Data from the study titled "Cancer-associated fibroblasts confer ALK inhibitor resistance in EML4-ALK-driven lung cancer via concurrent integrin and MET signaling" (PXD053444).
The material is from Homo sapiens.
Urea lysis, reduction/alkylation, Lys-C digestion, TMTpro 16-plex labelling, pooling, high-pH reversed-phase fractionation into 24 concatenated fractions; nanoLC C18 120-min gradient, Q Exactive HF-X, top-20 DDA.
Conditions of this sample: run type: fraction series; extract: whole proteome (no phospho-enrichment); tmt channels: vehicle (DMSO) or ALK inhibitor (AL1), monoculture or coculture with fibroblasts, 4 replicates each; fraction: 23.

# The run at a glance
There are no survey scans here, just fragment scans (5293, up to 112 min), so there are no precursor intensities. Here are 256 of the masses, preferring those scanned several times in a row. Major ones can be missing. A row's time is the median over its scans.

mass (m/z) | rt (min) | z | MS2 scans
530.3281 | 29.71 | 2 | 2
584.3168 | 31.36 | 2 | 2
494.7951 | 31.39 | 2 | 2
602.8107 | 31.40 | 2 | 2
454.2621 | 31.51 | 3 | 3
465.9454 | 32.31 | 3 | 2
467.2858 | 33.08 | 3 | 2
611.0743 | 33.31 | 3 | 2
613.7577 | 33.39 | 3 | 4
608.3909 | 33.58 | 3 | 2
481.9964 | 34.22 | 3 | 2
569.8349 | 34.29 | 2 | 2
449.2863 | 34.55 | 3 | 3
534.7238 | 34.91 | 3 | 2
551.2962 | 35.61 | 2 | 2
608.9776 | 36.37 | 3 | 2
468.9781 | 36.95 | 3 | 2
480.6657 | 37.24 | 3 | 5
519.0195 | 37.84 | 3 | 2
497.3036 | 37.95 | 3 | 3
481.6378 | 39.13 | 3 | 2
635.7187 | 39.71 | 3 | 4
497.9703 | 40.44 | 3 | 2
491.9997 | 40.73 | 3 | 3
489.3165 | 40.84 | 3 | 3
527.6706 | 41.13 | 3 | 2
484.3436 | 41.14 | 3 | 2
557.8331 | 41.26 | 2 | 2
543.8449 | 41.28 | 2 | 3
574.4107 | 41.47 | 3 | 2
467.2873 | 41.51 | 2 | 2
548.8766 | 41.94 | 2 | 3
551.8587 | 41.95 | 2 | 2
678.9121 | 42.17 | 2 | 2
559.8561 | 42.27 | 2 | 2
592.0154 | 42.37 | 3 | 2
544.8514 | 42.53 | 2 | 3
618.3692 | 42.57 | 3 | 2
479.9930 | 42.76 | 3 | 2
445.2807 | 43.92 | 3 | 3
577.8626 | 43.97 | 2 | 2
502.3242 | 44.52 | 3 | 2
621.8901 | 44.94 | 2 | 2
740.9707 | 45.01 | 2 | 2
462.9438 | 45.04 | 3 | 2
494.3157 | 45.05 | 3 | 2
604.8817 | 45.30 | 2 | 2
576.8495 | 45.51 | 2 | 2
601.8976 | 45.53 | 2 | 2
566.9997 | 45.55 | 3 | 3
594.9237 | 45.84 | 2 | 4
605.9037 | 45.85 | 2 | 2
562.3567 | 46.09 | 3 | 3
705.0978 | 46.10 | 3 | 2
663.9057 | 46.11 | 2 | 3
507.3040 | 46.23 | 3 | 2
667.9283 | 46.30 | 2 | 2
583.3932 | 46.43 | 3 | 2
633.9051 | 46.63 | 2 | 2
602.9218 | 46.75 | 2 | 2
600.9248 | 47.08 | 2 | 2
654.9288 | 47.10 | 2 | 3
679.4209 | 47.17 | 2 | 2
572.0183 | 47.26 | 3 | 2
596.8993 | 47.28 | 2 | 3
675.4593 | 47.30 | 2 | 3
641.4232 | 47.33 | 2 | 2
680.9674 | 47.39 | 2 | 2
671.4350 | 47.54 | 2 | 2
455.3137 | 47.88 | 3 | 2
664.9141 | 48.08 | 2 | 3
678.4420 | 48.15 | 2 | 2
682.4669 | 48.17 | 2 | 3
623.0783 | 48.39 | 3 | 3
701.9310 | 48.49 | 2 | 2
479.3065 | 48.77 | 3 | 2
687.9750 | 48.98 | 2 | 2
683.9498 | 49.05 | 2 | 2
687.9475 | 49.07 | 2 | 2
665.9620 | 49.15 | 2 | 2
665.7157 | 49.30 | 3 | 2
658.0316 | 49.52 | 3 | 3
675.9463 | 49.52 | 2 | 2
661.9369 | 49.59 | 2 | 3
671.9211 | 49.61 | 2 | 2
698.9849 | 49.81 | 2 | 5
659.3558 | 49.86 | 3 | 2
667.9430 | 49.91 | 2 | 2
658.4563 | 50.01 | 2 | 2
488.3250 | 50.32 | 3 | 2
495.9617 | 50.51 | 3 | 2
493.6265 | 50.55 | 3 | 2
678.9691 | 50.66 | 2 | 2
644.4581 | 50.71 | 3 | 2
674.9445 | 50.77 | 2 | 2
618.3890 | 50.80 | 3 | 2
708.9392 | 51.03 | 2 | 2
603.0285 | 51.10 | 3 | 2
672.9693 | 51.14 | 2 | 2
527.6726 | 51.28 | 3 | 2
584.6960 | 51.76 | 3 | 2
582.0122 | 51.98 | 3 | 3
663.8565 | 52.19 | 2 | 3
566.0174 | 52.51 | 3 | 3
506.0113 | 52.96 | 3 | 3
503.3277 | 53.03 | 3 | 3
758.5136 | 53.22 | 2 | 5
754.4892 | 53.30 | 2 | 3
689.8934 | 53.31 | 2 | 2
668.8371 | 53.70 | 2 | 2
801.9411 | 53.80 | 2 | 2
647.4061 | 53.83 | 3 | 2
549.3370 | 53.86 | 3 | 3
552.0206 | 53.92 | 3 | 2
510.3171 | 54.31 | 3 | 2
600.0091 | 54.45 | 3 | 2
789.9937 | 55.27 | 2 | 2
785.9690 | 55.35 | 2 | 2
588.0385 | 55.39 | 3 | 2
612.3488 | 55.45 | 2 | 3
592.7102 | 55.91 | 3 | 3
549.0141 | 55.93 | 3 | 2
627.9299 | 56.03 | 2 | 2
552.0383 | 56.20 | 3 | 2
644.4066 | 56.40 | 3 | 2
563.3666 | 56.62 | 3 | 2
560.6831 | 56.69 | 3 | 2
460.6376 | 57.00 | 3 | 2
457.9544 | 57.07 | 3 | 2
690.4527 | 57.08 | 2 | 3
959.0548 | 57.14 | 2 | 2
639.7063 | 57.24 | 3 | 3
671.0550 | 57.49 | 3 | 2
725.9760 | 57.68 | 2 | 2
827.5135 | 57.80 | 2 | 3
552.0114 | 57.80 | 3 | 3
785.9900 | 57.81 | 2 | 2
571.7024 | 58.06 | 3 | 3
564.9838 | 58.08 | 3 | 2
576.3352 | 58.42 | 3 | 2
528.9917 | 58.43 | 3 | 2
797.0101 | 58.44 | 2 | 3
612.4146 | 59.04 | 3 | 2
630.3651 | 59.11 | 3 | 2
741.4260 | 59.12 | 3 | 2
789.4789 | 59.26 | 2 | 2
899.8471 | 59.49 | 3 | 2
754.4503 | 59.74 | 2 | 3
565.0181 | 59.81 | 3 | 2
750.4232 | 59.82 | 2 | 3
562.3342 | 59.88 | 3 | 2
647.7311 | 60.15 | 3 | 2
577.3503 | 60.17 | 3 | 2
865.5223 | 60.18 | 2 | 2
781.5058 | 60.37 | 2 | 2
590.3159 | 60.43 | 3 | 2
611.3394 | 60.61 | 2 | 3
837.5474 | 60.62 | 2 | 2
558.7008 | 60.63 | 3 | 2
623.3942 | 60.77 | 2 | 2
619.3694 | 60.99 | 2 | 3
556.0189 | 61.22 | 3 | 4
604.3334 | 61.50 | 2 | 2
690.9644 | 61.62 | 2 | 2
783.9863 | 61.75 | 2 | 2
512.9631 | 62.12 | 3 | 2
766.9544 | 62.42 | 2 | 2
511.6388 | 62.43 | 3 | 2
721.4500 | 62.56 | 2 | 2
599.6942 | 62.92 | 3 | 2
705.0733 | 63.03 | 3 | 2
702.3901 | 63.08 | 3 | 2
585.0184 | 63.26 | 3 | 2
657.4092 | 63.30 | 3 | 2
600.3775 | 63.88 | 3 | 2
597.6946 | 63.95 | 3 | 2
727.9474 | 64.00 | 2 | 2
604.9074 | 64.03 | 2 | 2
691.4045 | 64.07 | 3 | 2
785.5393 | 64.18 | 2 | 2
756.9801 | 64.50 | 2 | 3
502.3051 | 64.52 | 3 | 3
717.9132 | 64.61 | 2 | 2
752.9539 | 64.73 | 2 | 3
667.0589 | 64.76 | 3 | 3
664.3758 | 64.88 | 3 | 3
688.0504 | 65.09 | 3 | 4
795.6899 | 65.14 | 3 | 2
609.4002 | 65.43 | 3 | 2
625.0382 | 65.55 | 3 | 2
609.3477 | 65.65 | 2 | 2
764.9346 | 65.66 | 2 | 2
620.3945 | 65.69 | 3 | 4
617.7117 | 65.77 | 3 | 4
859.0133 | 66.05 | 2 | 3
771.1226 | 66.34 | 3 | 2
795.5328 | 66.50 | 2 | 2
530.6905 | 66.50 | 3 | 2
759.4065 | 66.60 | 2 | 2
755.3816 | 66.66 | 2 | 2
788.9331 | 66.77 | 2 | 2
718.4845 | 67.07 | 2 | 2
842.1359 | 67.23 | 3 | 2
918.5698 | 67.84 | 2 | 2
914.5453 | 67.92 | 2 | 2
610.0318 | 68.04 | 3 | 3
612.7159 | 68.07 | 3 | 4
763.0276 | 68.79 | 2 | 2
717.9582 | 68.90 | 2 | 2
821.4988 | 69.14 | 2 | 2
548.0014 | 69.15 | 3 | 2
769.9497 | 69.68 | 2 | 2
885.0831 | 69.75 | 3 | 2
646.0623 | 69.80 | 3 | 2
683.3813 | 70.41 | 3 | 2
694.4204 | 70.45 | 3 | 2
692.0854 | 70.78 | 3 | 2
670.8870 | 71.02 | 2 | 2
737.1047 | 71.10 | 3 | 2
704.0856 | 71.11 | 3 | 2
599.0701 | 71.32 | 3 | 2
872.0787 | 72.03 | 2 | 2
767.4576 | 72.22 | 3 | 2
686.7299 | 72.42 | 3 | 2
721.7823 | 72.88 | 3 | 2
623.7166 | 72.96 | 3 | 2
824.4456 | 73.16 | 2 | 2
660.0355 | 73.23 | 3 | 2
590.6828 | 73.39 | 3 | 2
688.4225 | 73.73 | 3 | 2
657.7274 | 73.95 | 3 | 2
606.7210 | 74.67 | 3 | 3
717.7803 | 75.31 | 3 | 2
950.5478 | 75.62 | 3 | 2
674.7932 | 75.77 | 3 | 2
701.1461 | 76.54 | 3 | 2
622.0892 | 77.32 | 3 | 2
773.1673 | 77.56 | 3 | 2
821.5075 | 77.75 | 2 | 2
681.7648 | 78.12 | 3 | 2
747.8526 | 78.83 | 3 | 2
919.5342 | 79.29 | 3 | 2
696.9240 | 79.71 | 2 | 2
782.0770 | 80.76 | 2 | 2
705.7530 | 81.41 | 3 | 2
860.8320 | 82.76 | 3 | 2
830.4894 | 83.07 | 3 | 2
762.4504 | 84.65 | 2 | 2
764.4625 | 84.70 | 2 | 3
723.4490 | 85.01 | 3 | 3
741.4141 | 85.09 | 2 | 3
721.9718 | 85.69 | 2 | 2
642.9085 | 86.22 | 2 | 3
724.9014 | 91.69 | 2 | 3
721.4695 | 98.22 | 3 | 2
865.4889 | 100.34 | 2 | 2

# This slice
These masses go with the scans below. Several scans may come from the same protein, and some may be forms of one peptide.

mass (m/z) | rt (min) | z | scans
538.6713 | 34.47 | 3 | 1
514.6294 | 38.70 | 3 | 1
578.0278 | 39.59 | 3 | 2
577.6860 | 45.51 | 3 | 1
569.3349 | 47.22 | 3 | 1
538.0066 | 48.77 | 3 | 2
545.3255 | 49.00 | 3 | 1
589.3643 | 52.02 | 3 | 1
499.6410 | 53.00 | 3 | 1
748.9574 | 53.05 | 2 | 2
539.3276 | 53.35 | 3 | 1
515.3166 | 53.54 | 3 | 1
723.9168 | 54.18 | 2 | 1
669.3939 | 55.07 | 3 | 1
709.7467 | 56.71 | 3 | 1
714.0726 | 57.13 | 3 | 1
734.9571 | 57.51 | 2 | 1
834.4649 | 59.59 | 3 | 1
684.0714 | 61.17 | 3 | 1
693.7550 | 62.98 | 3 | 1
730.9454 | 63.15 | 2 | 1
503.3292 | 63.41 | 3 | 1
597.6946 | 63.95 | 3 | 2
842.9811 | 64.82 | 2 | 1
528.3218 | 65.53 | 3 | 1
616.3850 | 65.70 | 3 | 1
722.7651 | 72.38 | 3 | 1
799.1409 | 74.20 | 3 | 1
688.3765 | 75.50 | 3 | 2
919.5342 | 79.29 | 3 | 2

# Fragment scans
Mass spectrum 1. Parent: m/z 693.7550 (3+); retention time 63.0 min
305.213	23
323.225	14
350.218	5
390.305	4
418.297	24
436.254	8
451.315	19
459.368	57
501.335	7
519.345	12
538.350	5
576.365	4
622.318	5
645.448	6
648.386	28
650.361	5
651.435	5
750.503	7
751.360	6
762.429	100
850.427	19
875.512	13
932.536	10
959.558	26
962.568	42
Call: (tmtpro)-MGEEVIPLRVLSK(tmtpro)
ID confidence: secure
Protein: La-related protein 7 (LARP7, Q4G0J3)
Ion assignments:
ion	m/z
cleaved tag	305.213
b1	436.254
y1	451.315
y2	538.350
b3	622.318
y3	651.435
y4	750.503
b4	751.360
b5	850.427

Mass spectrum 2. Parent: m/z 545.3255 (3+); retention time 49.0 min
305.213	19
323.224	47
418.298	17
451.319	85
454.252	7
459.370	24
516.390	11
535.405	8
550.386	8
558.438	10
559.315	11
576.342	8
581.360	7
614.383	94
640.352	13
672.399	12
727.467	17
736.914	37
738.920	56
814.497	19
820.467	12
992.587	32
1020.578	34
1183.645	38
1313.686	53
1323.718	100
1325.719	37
Call: (tmtpro)-RDIMSIYK(tmtpro)
ID confidence: secure
Protein: Ubiquitin-conjugating enzyme E2 Z (UBE2Z, Q9H832)
Ion assignments:
ion	m/z
cleaved tag	305.213
y1	451.319
b5²⁺	454.252
b2-NH3	559.315
b2	576.342
y2	614.383
b3-NH3	672.399
y3	727.467
y4	814.497
b4	820.467
a6	992.587
b6	1020.578
b7	1183.645

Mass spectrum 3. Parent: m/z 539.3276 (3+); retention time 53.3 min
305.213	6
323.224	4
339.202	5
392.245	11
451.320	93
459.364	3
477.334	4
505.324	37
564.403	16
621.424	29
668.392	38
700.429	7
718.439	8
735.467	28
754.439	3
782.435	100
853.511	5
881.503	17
Call: (tmtpro)-SLYNVNGLK(tmtpro)
ID confidence: secure
Protein: Aspartyl/asparaginyl beta-hydroxylase (ASPH, Q12797)
Ion assignments:
ion	m/z
cleaved tag	305.213
b1	392.245
y1	451.320
a2	477.334
b2	505.324
y2	564.403
y3	621.424
b3	668.392
y4-NH3	718.439
y4	735.467
a4	754.439
b4	782.435
a5	853.511
b5	881.503

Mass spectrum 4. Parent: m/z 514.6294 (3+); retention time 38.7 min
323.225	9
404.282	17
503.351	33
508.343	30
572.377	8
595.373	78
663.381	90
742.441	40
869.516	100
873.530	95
Call: (tmtpro)-VVC(cam)HFSGK(tmtpro)
ID confidence: secure
Protein: Cysteine-rich motor neuron 1 protein (CRIM1, Q9NZV1)
Ion assignments:
ion	m/z
b1	404.282
b2	503.351
y2	508.343
y3	595.373
b3	663.381
y4	742.441

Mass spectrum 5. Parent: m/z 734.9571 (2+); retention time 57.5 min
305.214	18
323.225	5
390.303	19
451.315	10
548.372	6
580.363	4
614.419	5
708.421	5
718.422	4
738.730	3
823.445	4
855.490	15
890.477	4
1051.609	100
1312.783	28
Call: (tmtpro)-IPVFQEK(tmtpro)
ID confidence: secure
Protein: DBH-like monooxygenase protein 1 (MOXD1, Q6UVY6)
Ion assignments:
ion	m/z
cleaved tag	305.214
a1	390.303
y1	451.315
y2	580.363
b3	614.419
y3	708.421
y4	855.490
y6	1051.609

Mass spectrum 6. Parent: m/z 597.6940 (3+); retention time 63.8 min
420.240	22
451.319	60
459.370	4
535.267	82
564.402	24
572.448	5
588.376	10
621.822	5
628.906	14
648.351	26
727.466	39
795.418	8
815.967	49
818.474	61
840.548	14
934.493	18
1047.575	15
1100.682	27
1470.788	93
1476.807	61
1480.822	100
Call: (tmtpro)-DDIFRIYIK(tmtpro)
ID confidence: secure
Protein: Sequestosome-1 (SQSTM1, Q13501)
Ion assignments:
ion	m/z
b1	420.240
y1	451.319
b2	535.267
y2	564.402
y7²⁺	628.906
b3	648.351
y3	727.466
b4	795.418
y4	840.548
b5-NH3	934.493
b6-NH3	1047.575

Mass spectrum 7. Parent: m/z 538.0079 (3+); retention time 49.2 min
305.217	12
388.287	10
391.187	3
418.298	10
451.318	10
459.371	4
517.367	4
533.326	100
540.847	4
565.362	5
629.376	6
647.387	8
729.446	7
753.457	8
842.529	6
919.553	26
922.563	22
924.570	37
Call: (tmtpro)-LDPVLYRK(tmtpro)
ID confidence: secure
Protein: Golgi apparatus protein 1 (GLG1, Q92896)
Ion assignments:
ion	m/z
cleaved tag	305.217
b1	418.298
y1	451.318
b2	533.326
internal-PVLYR	629.376
b4	729.446
y3-NH3	753.457
b5	842.529

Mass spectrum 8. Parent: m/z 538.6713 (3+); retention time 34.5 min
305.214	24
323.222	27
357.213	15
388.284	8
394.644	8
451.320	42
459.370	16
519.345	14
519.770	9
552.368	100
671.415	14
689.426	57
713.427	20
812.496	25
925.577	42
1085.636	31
Call: (tmtpro)-LTHGVLHTK(tmtpro)
ID confidence: secure
Protein: 5'-3' exonuclease PLD3 (PLD3, Q8IV08)
Ion assignments:
ion	m/z
cleaved tag	305.214
b4²⁺	357.213
y1	451.320
b2	519.345
y2	552.368
y3-H2O	671.415
y3	689.426
b4	713.427
b5	812.496
b6	925.577

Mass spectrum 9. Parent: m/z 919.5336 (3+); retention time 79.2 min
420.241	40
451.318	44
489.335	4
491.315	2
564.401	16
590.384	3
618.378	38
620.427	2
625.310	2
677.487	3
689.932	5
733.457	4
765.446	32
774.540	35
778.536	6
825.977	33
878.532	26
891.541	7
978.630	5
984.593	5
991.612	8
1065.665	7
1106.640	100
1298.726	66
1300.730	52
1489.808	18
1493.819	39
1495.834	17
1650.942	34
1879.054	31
Call: (tmtpro)-DVVFLLDGSEGVRSGFPLLK(tmtpro)
ID confidence: secure
Protein: Collagen alpha-3(VI) chain (COL6A3, P12111)
Ion assignments:
ion	m/z
b1	420.241
y1	451.318
a2	491.315
y2	564.401
a3	590.384
b3	618.378
y3	677.487
b4	765.446
y4	774.540
y13²⁺	825.977
b5	878.532
y6	978.630
b6	991.612
y7	1065.665
b7	1106.640
y13	1650.942
y15	1879.054

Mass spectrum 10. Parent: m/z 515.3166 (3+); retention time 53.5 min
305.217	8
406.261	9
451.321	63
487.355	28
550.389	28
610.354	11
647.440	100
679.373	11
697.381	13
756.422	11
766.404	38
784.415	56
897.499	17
Call: (tmtpro)-TFGSSLPVK(tmtpro)
ID confidence: secure
Protein: Nuclear pore complex protein Nup133 (NUP133, Q8WUM0)
Ion assignments:
ion	m/z
cleaved tag	305.217
b1	406.261
y1	451.321
y2	550.389
b3	610.354
y3	647.440
b4-H2O	679.373
b4	697.381
a5	756.422
b5-H2O	766.404
b5	784.415
b6	897.499

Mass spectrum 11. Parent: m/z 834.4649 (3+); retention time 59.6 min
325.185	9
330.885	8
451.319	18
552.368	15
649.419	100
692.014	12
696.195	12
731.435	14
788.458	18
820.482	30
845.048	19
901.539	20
Call: (tmtpro)-QALNGLSQLTYTSGNPTK(tmtpro)
ID confidence: probable
Protein: Uveal autoantigen with coiled-coil domains and ankyrin repeats (UACA, Q9BZF9)
Ion assignments:
ion	m/z
y1	451.319
y2	552.368
y3	649.419
b4	731.435
b5	788.458
y5	820.482
b6	901.539

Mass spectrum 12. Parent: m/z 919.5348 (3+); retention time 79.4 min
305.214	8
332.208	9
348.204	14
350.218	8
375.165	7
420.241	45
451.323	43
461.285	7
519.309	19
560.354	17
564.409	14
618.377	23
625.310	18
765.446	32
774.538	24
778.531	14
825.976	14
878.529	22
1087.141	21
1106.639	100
Same precursor as scan 9 and at about the same time. The peaks in common include that scan's b1, b3, b4, b5, b7, y1, y4 and y13²⁺.
Call: (tmtpro)-DVVFLLDGSEGVRSGFPLLK(tmtpro)
ID confidence: probable
Protein: Collagen alpha-3(VI) chain (COL6A3, P12111)
Ion assignments:
ion	m/z
cleaved tag	305.214
b1	420.241
y1	451.323
b2	519.309
b3	618.377
b4	765.446
y4	774.538
y13²⁺	825.976
b5	878.529
b7	1106.639

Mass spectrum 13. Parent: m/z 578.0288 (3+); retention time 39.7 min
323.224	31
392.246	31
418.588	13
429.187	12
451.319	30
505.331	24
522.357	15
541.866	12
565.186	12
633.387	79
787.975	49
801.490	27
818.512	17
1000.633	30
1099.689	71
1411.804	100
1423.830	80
Call: (tmtpro)-SLQPLAPRNK(tmtpro)
ID confidence: secure
Protein: Major vault protein (MVP, Q14764)
Ion assignments:
ion	m/z
b1	392.246
y1	451.319
b2	505.331
b3	633.387
y4-NH3	801.490
y4	818.512
y7	1099.689

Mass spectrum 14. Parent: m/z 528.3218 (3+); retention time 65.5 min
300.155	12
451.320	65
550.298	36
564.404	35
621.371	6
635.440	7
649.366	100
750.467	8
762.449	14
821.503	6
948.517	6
Call: (tmtpro)-MNVLADALK(tmtpro)
ID confidence: secure
Protein: Small ribosomal subunit protein uS8 (RPS15A, P62244)
Ion assignments:
ion	m/z
internal-LAD	300.155
y1	451.320
b2	550.298
y2	564.404
a3	621.371
y3	635.440
b3	649.366
y4	750.467
b4	762.449
y5	821.503
b6	948.517

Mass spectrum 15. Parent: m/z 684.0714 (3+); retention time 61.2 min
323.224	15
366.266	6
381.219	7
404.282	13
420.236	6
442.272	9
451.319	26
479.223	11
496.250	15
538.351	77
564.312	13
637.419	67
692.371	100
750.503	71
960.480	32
Call: (tmtpro)-VC(cam)QPGNLNILVSK(tmtpro)
ID confidence: secure
Protein: Cysteine-rich motor neuron 1 protein (CRIM1, Q9NZV1)
Ion assignments:
ion	m/z
b1	404.282
y1	451.319
internal-PGNLN	496.250
y2	538.351
b2	564.312
y3	637.419
b3	692.371
y4	750.503
b6	960.480

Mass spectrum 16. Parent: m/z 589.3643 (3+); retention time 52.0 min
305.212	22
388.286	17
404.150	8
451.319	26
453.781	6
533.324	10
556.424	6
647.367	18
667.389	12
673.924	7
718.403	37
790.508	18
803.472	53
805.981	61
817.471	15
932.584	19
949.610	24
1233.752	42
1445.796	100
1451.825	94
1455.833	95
Call: (tmtpro)-DINAVAASLRK(tmtpro)
ID confidence: secure
Protein: eIF5-mimic protein 2 (BZW1, Q7L1Q6)
Ion assignments:
ion	m/z
cleaved tag	305.212
y1	451.319
b2	533.324
b3	647.367
y10²⁺	673.924
b4	718.403
y4-NH3	790.508
b5	817.471
y6-NH3	932.584
y6	949.610
y9	1233.752

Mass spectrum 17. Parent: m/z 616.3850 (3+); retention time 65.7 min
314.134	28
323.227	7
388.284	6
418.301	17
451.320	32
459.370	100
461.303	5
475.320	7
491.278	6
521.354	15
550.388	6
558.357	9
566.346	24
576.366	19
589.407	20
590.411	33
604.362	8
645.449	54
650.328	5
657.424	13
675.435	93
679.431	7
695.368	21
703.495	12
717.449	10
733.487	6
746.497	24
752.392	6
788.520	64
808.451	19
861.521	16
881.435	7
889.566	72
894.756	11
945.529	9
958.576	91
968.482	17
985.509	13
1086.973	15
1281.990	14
Call: no reliable match

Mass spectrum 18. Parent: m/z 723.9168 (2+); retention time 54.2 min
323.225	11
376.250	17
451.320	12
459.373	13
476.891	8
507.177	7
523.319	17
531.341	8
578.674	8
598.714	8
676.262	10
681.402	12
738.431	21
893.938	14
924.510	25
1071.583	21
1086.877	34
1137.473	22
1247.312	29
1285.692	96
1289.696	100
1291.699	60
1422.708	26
Call: (tmtpro)-AFWGTEK(tmtpro)
ID confidence: secure
Protein: Sterile alpha motif domain-containing protein 9 (SAMD9, Q5K651)
Ion assignments:
ion	m/z
b1	376.250
y1	451.320
b2	523.319
y4	738.431
y5	924.510
y6	1071.583

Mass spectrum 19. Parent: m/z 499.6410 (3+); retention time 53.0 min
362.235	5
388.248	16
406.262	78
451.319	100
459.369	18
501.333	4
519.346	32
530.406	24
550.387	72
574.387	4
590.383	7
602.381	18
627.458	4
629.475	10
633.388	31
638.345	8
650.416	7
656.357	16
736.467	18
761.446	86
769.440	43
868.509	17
Call: (tmtpro)-TINQWVK(tmtpro)
ID confidence: secure
Protein: Leukocyte elastase inhibitor (SERPINB1, P30740)
Ion assignments:
ion	m/z
b1	406.262
y1	451.319
b2-H2O	501.333
b2	519.346
y2	550.387
b3	633.388
y3	736.467
b4	761.446

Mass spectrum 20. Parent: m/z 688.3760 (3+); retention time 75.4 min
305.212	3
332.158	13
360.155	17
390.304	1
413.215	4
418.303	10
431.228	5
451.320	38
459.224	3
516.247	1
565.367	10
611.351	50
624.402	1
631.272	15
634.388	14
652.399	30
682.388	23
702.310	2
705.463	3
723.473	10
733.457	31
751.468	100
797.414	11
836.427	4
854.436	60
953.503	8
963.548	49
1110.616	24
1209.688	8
Call: (tmtpro)-LFSVPDFVGDAC(cam)K(tmtpro)
ID confidence: secure
Protein: Major vault protein (MVP, Q14764)
Ion assignments:
ion	m/z
cleaved tag	305.212
internal-PDF	360.155
a1	390.304
b1	418.303
internal-FSVP	431.228
y1	451.320
internal-VPDF	459.224
internal-PDFVG	516.247
b2	565.367
y2	611.351
a3	624.402
internal-PDFVGD	631.272
b3-H2O	634.388
b3	652.399
y3	682.388
a4	723.473
b4-H2O	733.457
b4	751.468
y4	797.414
y5-H2O	836.427
y5	854.436
y6	953.503
b6	963.548
b7	1110.616
b8	1209.688

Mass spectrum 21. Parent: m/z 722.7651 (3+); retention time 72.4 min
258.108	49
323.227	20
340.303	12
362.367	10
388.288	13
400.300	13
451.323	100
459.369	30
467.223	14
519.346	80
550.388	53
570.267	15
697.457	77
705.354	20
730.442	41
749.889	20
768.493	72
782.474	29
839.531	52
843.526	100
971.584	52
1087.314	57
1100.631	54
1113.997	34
Call: (tmtpro)-TLPNIQEVQAAFVK(tmtpro)
ID confidence: secure
Protein: Myotubularin-related protein 10 (MTMR10, Q9NXD2)
Ion assignments:
ion	m/z
internal-QE	258.108
y1	451.323
b2	519.346
y2	550.388
y3	697.457
b4	730.442
y4	768.493
y5	839.531
b5	843.526
b6	971.584
b7	1100.631

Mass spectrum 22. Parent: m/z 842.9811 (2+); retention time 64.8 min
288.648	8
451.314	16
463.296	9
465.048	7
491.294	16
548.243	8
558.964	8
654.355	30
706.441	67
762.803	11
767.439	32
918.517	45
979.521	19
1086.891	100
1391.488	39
Call: (tmtpro)-WYIPDPTGK(tmtpro)
ID confidence: secure
Protein: Glycosyltransferase 8 domain-containing protein 1 (GLT8D1, Q68CQ7)
Ion assignments:
ion	m/z
y1	451.314
a1	463.296
b1	491.294
b2	654.355
y4	706.441
b3	767.439
y6	918.517
b5	979.521

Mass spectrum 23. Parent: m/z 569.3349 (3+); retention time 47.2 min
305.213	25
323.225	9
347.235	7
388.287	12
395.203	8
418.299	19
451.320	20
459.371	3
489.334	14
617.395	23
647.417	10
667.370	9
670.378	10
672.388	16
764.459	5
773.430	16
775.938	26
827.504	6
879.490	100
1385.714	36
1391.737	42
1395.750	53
Call: (tmtpro)-LAQFDYGRK(tmtpro)
ID confidence: secure
Protein: ATPase family AAA domain-containing protein 3A (ATAD3A, Q9NVI7) (or a close relative)
Ion assignments:
ion	m/z
cleaved tag	305.213
b1	418.299
y1	451.320
b2	489.334
b3	617.395
y3-NH3	647.417
b4	764.459
y4	827.504
b5	879.490

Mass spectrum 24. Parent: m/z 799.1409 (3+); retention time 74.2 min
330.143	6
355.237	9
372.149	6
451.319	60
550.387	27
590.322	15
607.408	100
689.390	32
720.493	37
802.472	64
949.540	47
Call: (tmtpro)-NNGVLFENQLLQIGVK(tmtpro) isolated at M+1
ID confidence: secure
Protein: AP-2 complex subunit alpha-1 (AP2A1, O95782)
Ion assignments:
ion	m/z
internal-ENQ	372.149
y1	451.319
y2	550.387
b3	590.322
y3	607.408
b4	689.390
y4	720.493
b5	802.472
b6	949.540

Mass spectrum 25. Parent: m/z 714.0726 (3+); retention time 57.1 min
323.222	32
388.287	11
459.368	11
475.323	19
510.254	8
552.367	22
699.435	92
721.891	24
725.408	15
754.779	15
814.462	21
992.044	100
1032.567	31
Call: (tmtpro)-AVSYRQVAFDFTK(tmtpro)
ID confidence: secure
Protein: Phosphatidylinositol-binding clathrin assembly protein (PICALM, Q13492)
Ion assignments:
ion	m/z
b2	475.323
y2	552.367
y3	699.435
b4	725.408
y4	814.462
y6	1032.567

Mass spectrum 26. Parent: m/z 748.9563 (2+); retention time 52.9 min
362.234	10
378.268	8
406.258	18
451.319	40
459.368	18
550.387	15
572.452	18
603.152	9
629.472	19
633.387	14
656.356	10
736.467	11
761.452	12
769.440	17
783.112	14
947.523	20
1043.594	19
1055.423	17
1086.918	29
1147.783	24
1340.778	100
Same neutral mass as scan 19, at another charge and at about the same time. The peaks in common include scan 19's b1, b3, b4, y1, y2 and y3.
Call: (tmtpro)-TINQWVK(tmtpro)
ID confidence: secure
Protein: Leukocyte elastase inhibitor (SERPINB1, P30740)
Ion assignments:
ion	m/z
a1	378.268
b1	406.258
y1	451.319
y2	550.387
b3	633.387
y3	736.467
b4	761.452
b5	947.523

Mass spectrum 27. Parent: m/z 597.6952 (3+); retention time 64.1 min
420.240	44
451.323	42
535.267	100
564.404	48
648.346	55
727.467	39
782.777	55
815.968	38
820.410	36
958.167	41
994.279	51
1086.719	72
The same precursor as scan 6 and at about the same time. The peaks in common include that scan's b1, b2, b3, y1, y2 and y3.
Call: (tmtpro)-DDIFRIYIK(tmtpro)
ID confidence: secure
Protein: Sequestosome-1 (SQSTM1, Q13501)
Ion assignments:
ion	m/z
b1	420.240
y1	451.323
b2	535.267
y2	564.404
b3	648.346
y3	727.467

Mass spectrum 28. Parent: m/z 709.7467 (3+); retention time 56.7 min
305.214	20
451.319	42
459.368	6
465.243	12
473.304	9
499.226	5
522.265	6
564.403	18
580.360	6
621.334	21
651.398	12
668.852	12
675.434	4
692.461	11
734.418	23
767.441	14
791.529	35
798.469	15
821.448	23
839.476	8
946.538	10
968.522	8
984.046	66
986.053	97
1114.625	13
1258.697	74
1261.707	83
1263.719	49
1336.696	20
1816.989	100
Call: (tmtpro)-C(cam)GVISPRFDVQLK(tmtpro)
ID confidence: secure
Protein: Small ribosomal subunit protein uS8 (RPS15A, P62244)
Ion assignments:
ion	m/z
cleaved tag	305.214
y1	451.319
b1	465.243
b2	522.265
y2	564.403
b3	621.334
b9²⁺	668.852
y3-NH3	675.434
y3	692.461
b4	734.418
y4	791.529
b5	821.448
b9	1336.696

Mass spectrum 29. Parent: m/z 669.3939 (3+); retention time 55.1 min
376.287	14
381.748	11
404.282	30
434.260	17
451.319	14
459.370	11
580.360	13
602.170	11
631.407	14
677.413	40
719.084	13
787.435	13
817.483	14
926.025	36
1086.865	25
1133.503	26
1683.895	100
Call: (tmtpro)-VLNWVREQPEK(tmtpro)
ID confidence: secure
Protein: Eukaryotic translation initiation factor 3 subunit A (EIF3A, Q14152)
Ion assignments:
ion	m/z
a1	376.287
b1	404.282
y1	451.319
y2	580.360
b3	631.407
y3	677.413
b4	817.483

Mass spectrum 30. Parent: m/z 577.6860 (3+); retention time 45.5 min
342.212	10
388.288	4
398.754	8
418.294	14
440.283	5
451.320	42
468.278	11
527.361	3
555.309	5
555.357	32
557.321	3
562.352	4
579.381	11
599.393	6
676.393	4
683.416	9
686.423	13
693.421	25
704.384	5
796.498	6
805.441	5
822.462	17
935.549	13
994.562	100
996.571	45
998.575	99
Call: (tmtpro)-LHQLLENQK(tmtpro)
ID confidence: secure
Protein: Uveal autoantigen with coiled-coil domains and ankyrin repeats (UACA, Q9BZF9)
Ion assignments:
ion	m/z
b3²⁺	342.212
b4²⁺	398.754
b1	418.294
y1	451.320
y5²⁺	468.278
a2	527.361
b2	555.357
y2-NH3	562.352
y2	579.381
y3-NH3	676.393
b3	683.416
y3	693.421
b4	796.498
y4-NH3	805.441
y4	822.462
y5	935.549

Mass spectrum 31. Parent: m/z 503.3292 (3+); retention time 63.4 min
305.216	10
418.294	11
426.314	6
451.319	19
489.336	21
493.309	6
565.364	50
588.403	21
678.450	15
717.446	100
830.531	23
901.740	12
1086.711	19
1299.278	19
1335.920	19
Call: (tmtpro)-LAVEILNK(tmtpro)
ID confidence: secure
Protein: Interferon-induced, double-stranded RNA-activated protein kinase (EIF2AK2, P19525)
Ion assignments:
ion	m/z
cleaved tag	305.216
b1	418.294
y1	451.319
b2	489.336
y2	565.364
b3	588.403
y3	678.450
b4	717.446
b5	830.531

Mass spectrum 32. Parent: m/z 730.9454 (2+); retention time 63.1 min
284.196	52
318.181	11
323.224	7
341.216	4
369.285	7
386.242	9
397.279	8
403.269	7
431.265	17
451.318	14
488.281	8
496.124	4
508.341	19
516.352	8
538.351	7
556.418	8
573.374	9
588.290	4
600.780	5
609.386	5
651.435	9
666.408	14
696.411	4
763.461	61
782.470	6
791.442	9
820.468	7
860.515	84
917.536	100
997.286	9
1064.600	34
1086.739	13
Call: none found

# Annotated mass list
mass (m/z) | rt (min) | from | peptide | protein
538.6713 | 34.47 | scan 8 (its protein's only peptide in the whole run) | (tmtpro)-LTHGVLHTK(tmtpro) | PLD3 (rests on one peptide)
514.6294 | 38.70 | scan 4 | (tmtpro)-VVC(cam)HFSGK(tmtpro) | CRIM1
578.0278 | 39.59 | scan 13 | (tmtpro)-SLQPLAPRNK(tmtpro) | MVP
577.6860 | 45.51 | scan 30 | (tmtpro)-LHQLLENQK(tmtpro) | UACA
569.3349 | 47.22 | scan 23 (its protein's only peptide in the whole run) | (tmtpro)-LAQFDYGRK(tmtpro) | ATAD3A (or a close relative) (rests on one peptide)
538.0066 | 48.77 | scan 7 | (tmtpro)-LDPVLYRK(tmtpro) | GLG1
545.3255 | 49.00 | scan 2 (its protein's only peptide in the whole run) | (tmtpro)-RDIMSIYK(tmtpro) | UBE2Z (rests on one peptide)
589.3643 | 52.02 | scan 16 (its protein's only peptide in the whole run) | (tmtpro)-DINAVAASLRK(tmtpro) | BZW1 (rests on one peptide)
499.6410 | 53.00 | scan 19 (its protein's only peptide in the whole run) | (tmtpro)-TINQWVK(tmtpro) | SERPINB1 (rests on one peptide)
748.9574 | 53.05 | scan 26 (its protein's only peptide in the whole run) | (tmtpro)-TINQWVK(tmtpro) | SERPINB1 (rests on one peptide)
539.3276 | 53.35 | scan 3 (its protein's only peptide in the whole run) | (tmtpro)-SLYNVNGLK(tmtpro) | ASPH (rests on one peptide)
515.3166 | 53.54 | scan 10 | (tmtpro)-TFGSSLPVK(tmtpro) | NUP133
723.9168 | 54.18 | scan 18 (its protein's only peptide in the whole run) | (tmtpro)-AFWGTEK(tmtpro) | SAMD9 (rests on one peptide)
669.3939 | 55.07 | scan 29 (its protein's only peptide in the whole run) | (tmtpro)-VLNWVREQPEK(tmtpro) | EIF3A (rests on one peptide)
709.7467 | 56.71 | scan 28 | (tmtpro)-C(cam)GVISPRFDVQLK(tmtpro) | RPS15A
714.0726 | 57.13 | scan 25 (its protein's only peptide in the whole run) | (tmtpro)-AVSYRQVAFDFTK(tmtpro) | PICALM (rests on one peptide)
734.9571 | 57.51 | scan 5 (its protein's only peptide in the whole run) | (tmtpro)-IPVFQEK(tmtpro) | MOXD1 (rests on one peptide)
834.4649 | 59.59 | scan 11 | (tmtpro)-QALNGLSQLTYTSGNPTK(tmtpro) | UACA
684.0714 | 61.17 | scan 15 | (tmtpro)-VC(cam)QPGNLNILVSK(tmtpro) | CRIM1
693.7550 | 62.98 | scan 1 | (tmtpro)-MGEEVIPLRVLSK(tmtpro) | LARP7
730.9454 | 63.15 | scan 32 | not assigned | -
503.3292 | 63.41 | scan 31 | (tmtpro)-LAVEILNK(tmtpro) | EIF2AK2
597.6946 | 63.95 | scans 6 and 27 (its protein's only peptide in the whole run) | (tmtpro)-DDIFRIYIK(tmtpro) | SQSTM1 (rests on one peptide)
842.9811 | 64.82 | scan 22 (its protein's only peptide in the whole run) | (tmtpro)-WYIPDPTGK(tmtpro) | GLT8D1 (rests on one peptide)
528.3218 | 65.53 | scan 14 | (tmtpro)-MNVLADALK(tmtpro) | RPS15A
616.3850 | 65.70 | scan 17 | not assigned | -
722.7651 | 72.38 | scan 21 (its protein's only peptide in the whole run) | (tmtpro)-TLPNIQEVQAAFVK(tmtpro) | MTMR10 (rests on one peptide)
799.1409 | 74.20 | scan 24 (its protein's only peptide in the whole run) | (tmtpro)-NNGVLFENQLLQIGVK(tmtpro) isolated at M+1 | AP2A1 (rests on one peptide)
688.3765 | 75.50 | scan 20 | (tmtpro)-LFSVPDFVGDAC(cam)K(tmtpro) | MVP
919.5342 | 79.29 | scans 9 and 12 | (tmtpro)-DVVFLLDGSEGVRSGFPLLK(tmtpro) | COL6A3

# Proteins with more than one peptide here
- Scans 4 and 15: 2 peptides of Cysteine-rich motor neuron 1 protein (CRIM1, Q9NZV1). These scans cover residues 221-233 and 817-824 of its 1036 residues.
- Scans 11 and 30: 2 peptides of Uveal autoantigen with coiled-coil domains and ankyrin repeats (UACA, Q9BZF9). These scans cover residues 1152-1160 and 1333-1350 of its 1416 residues.
- Scans 13 and 20: 2 peptides of Major vault protein (MVP, Q14764). These scans cover residues 445-454 and 561-573 of its 893 residues.
- Scans 14 and 28: 2 peptides of Small ribosomal subunit protein uS8 (RPS15A, P62244). These scans cover residues 4-12 and 72-84 of its 130 residues.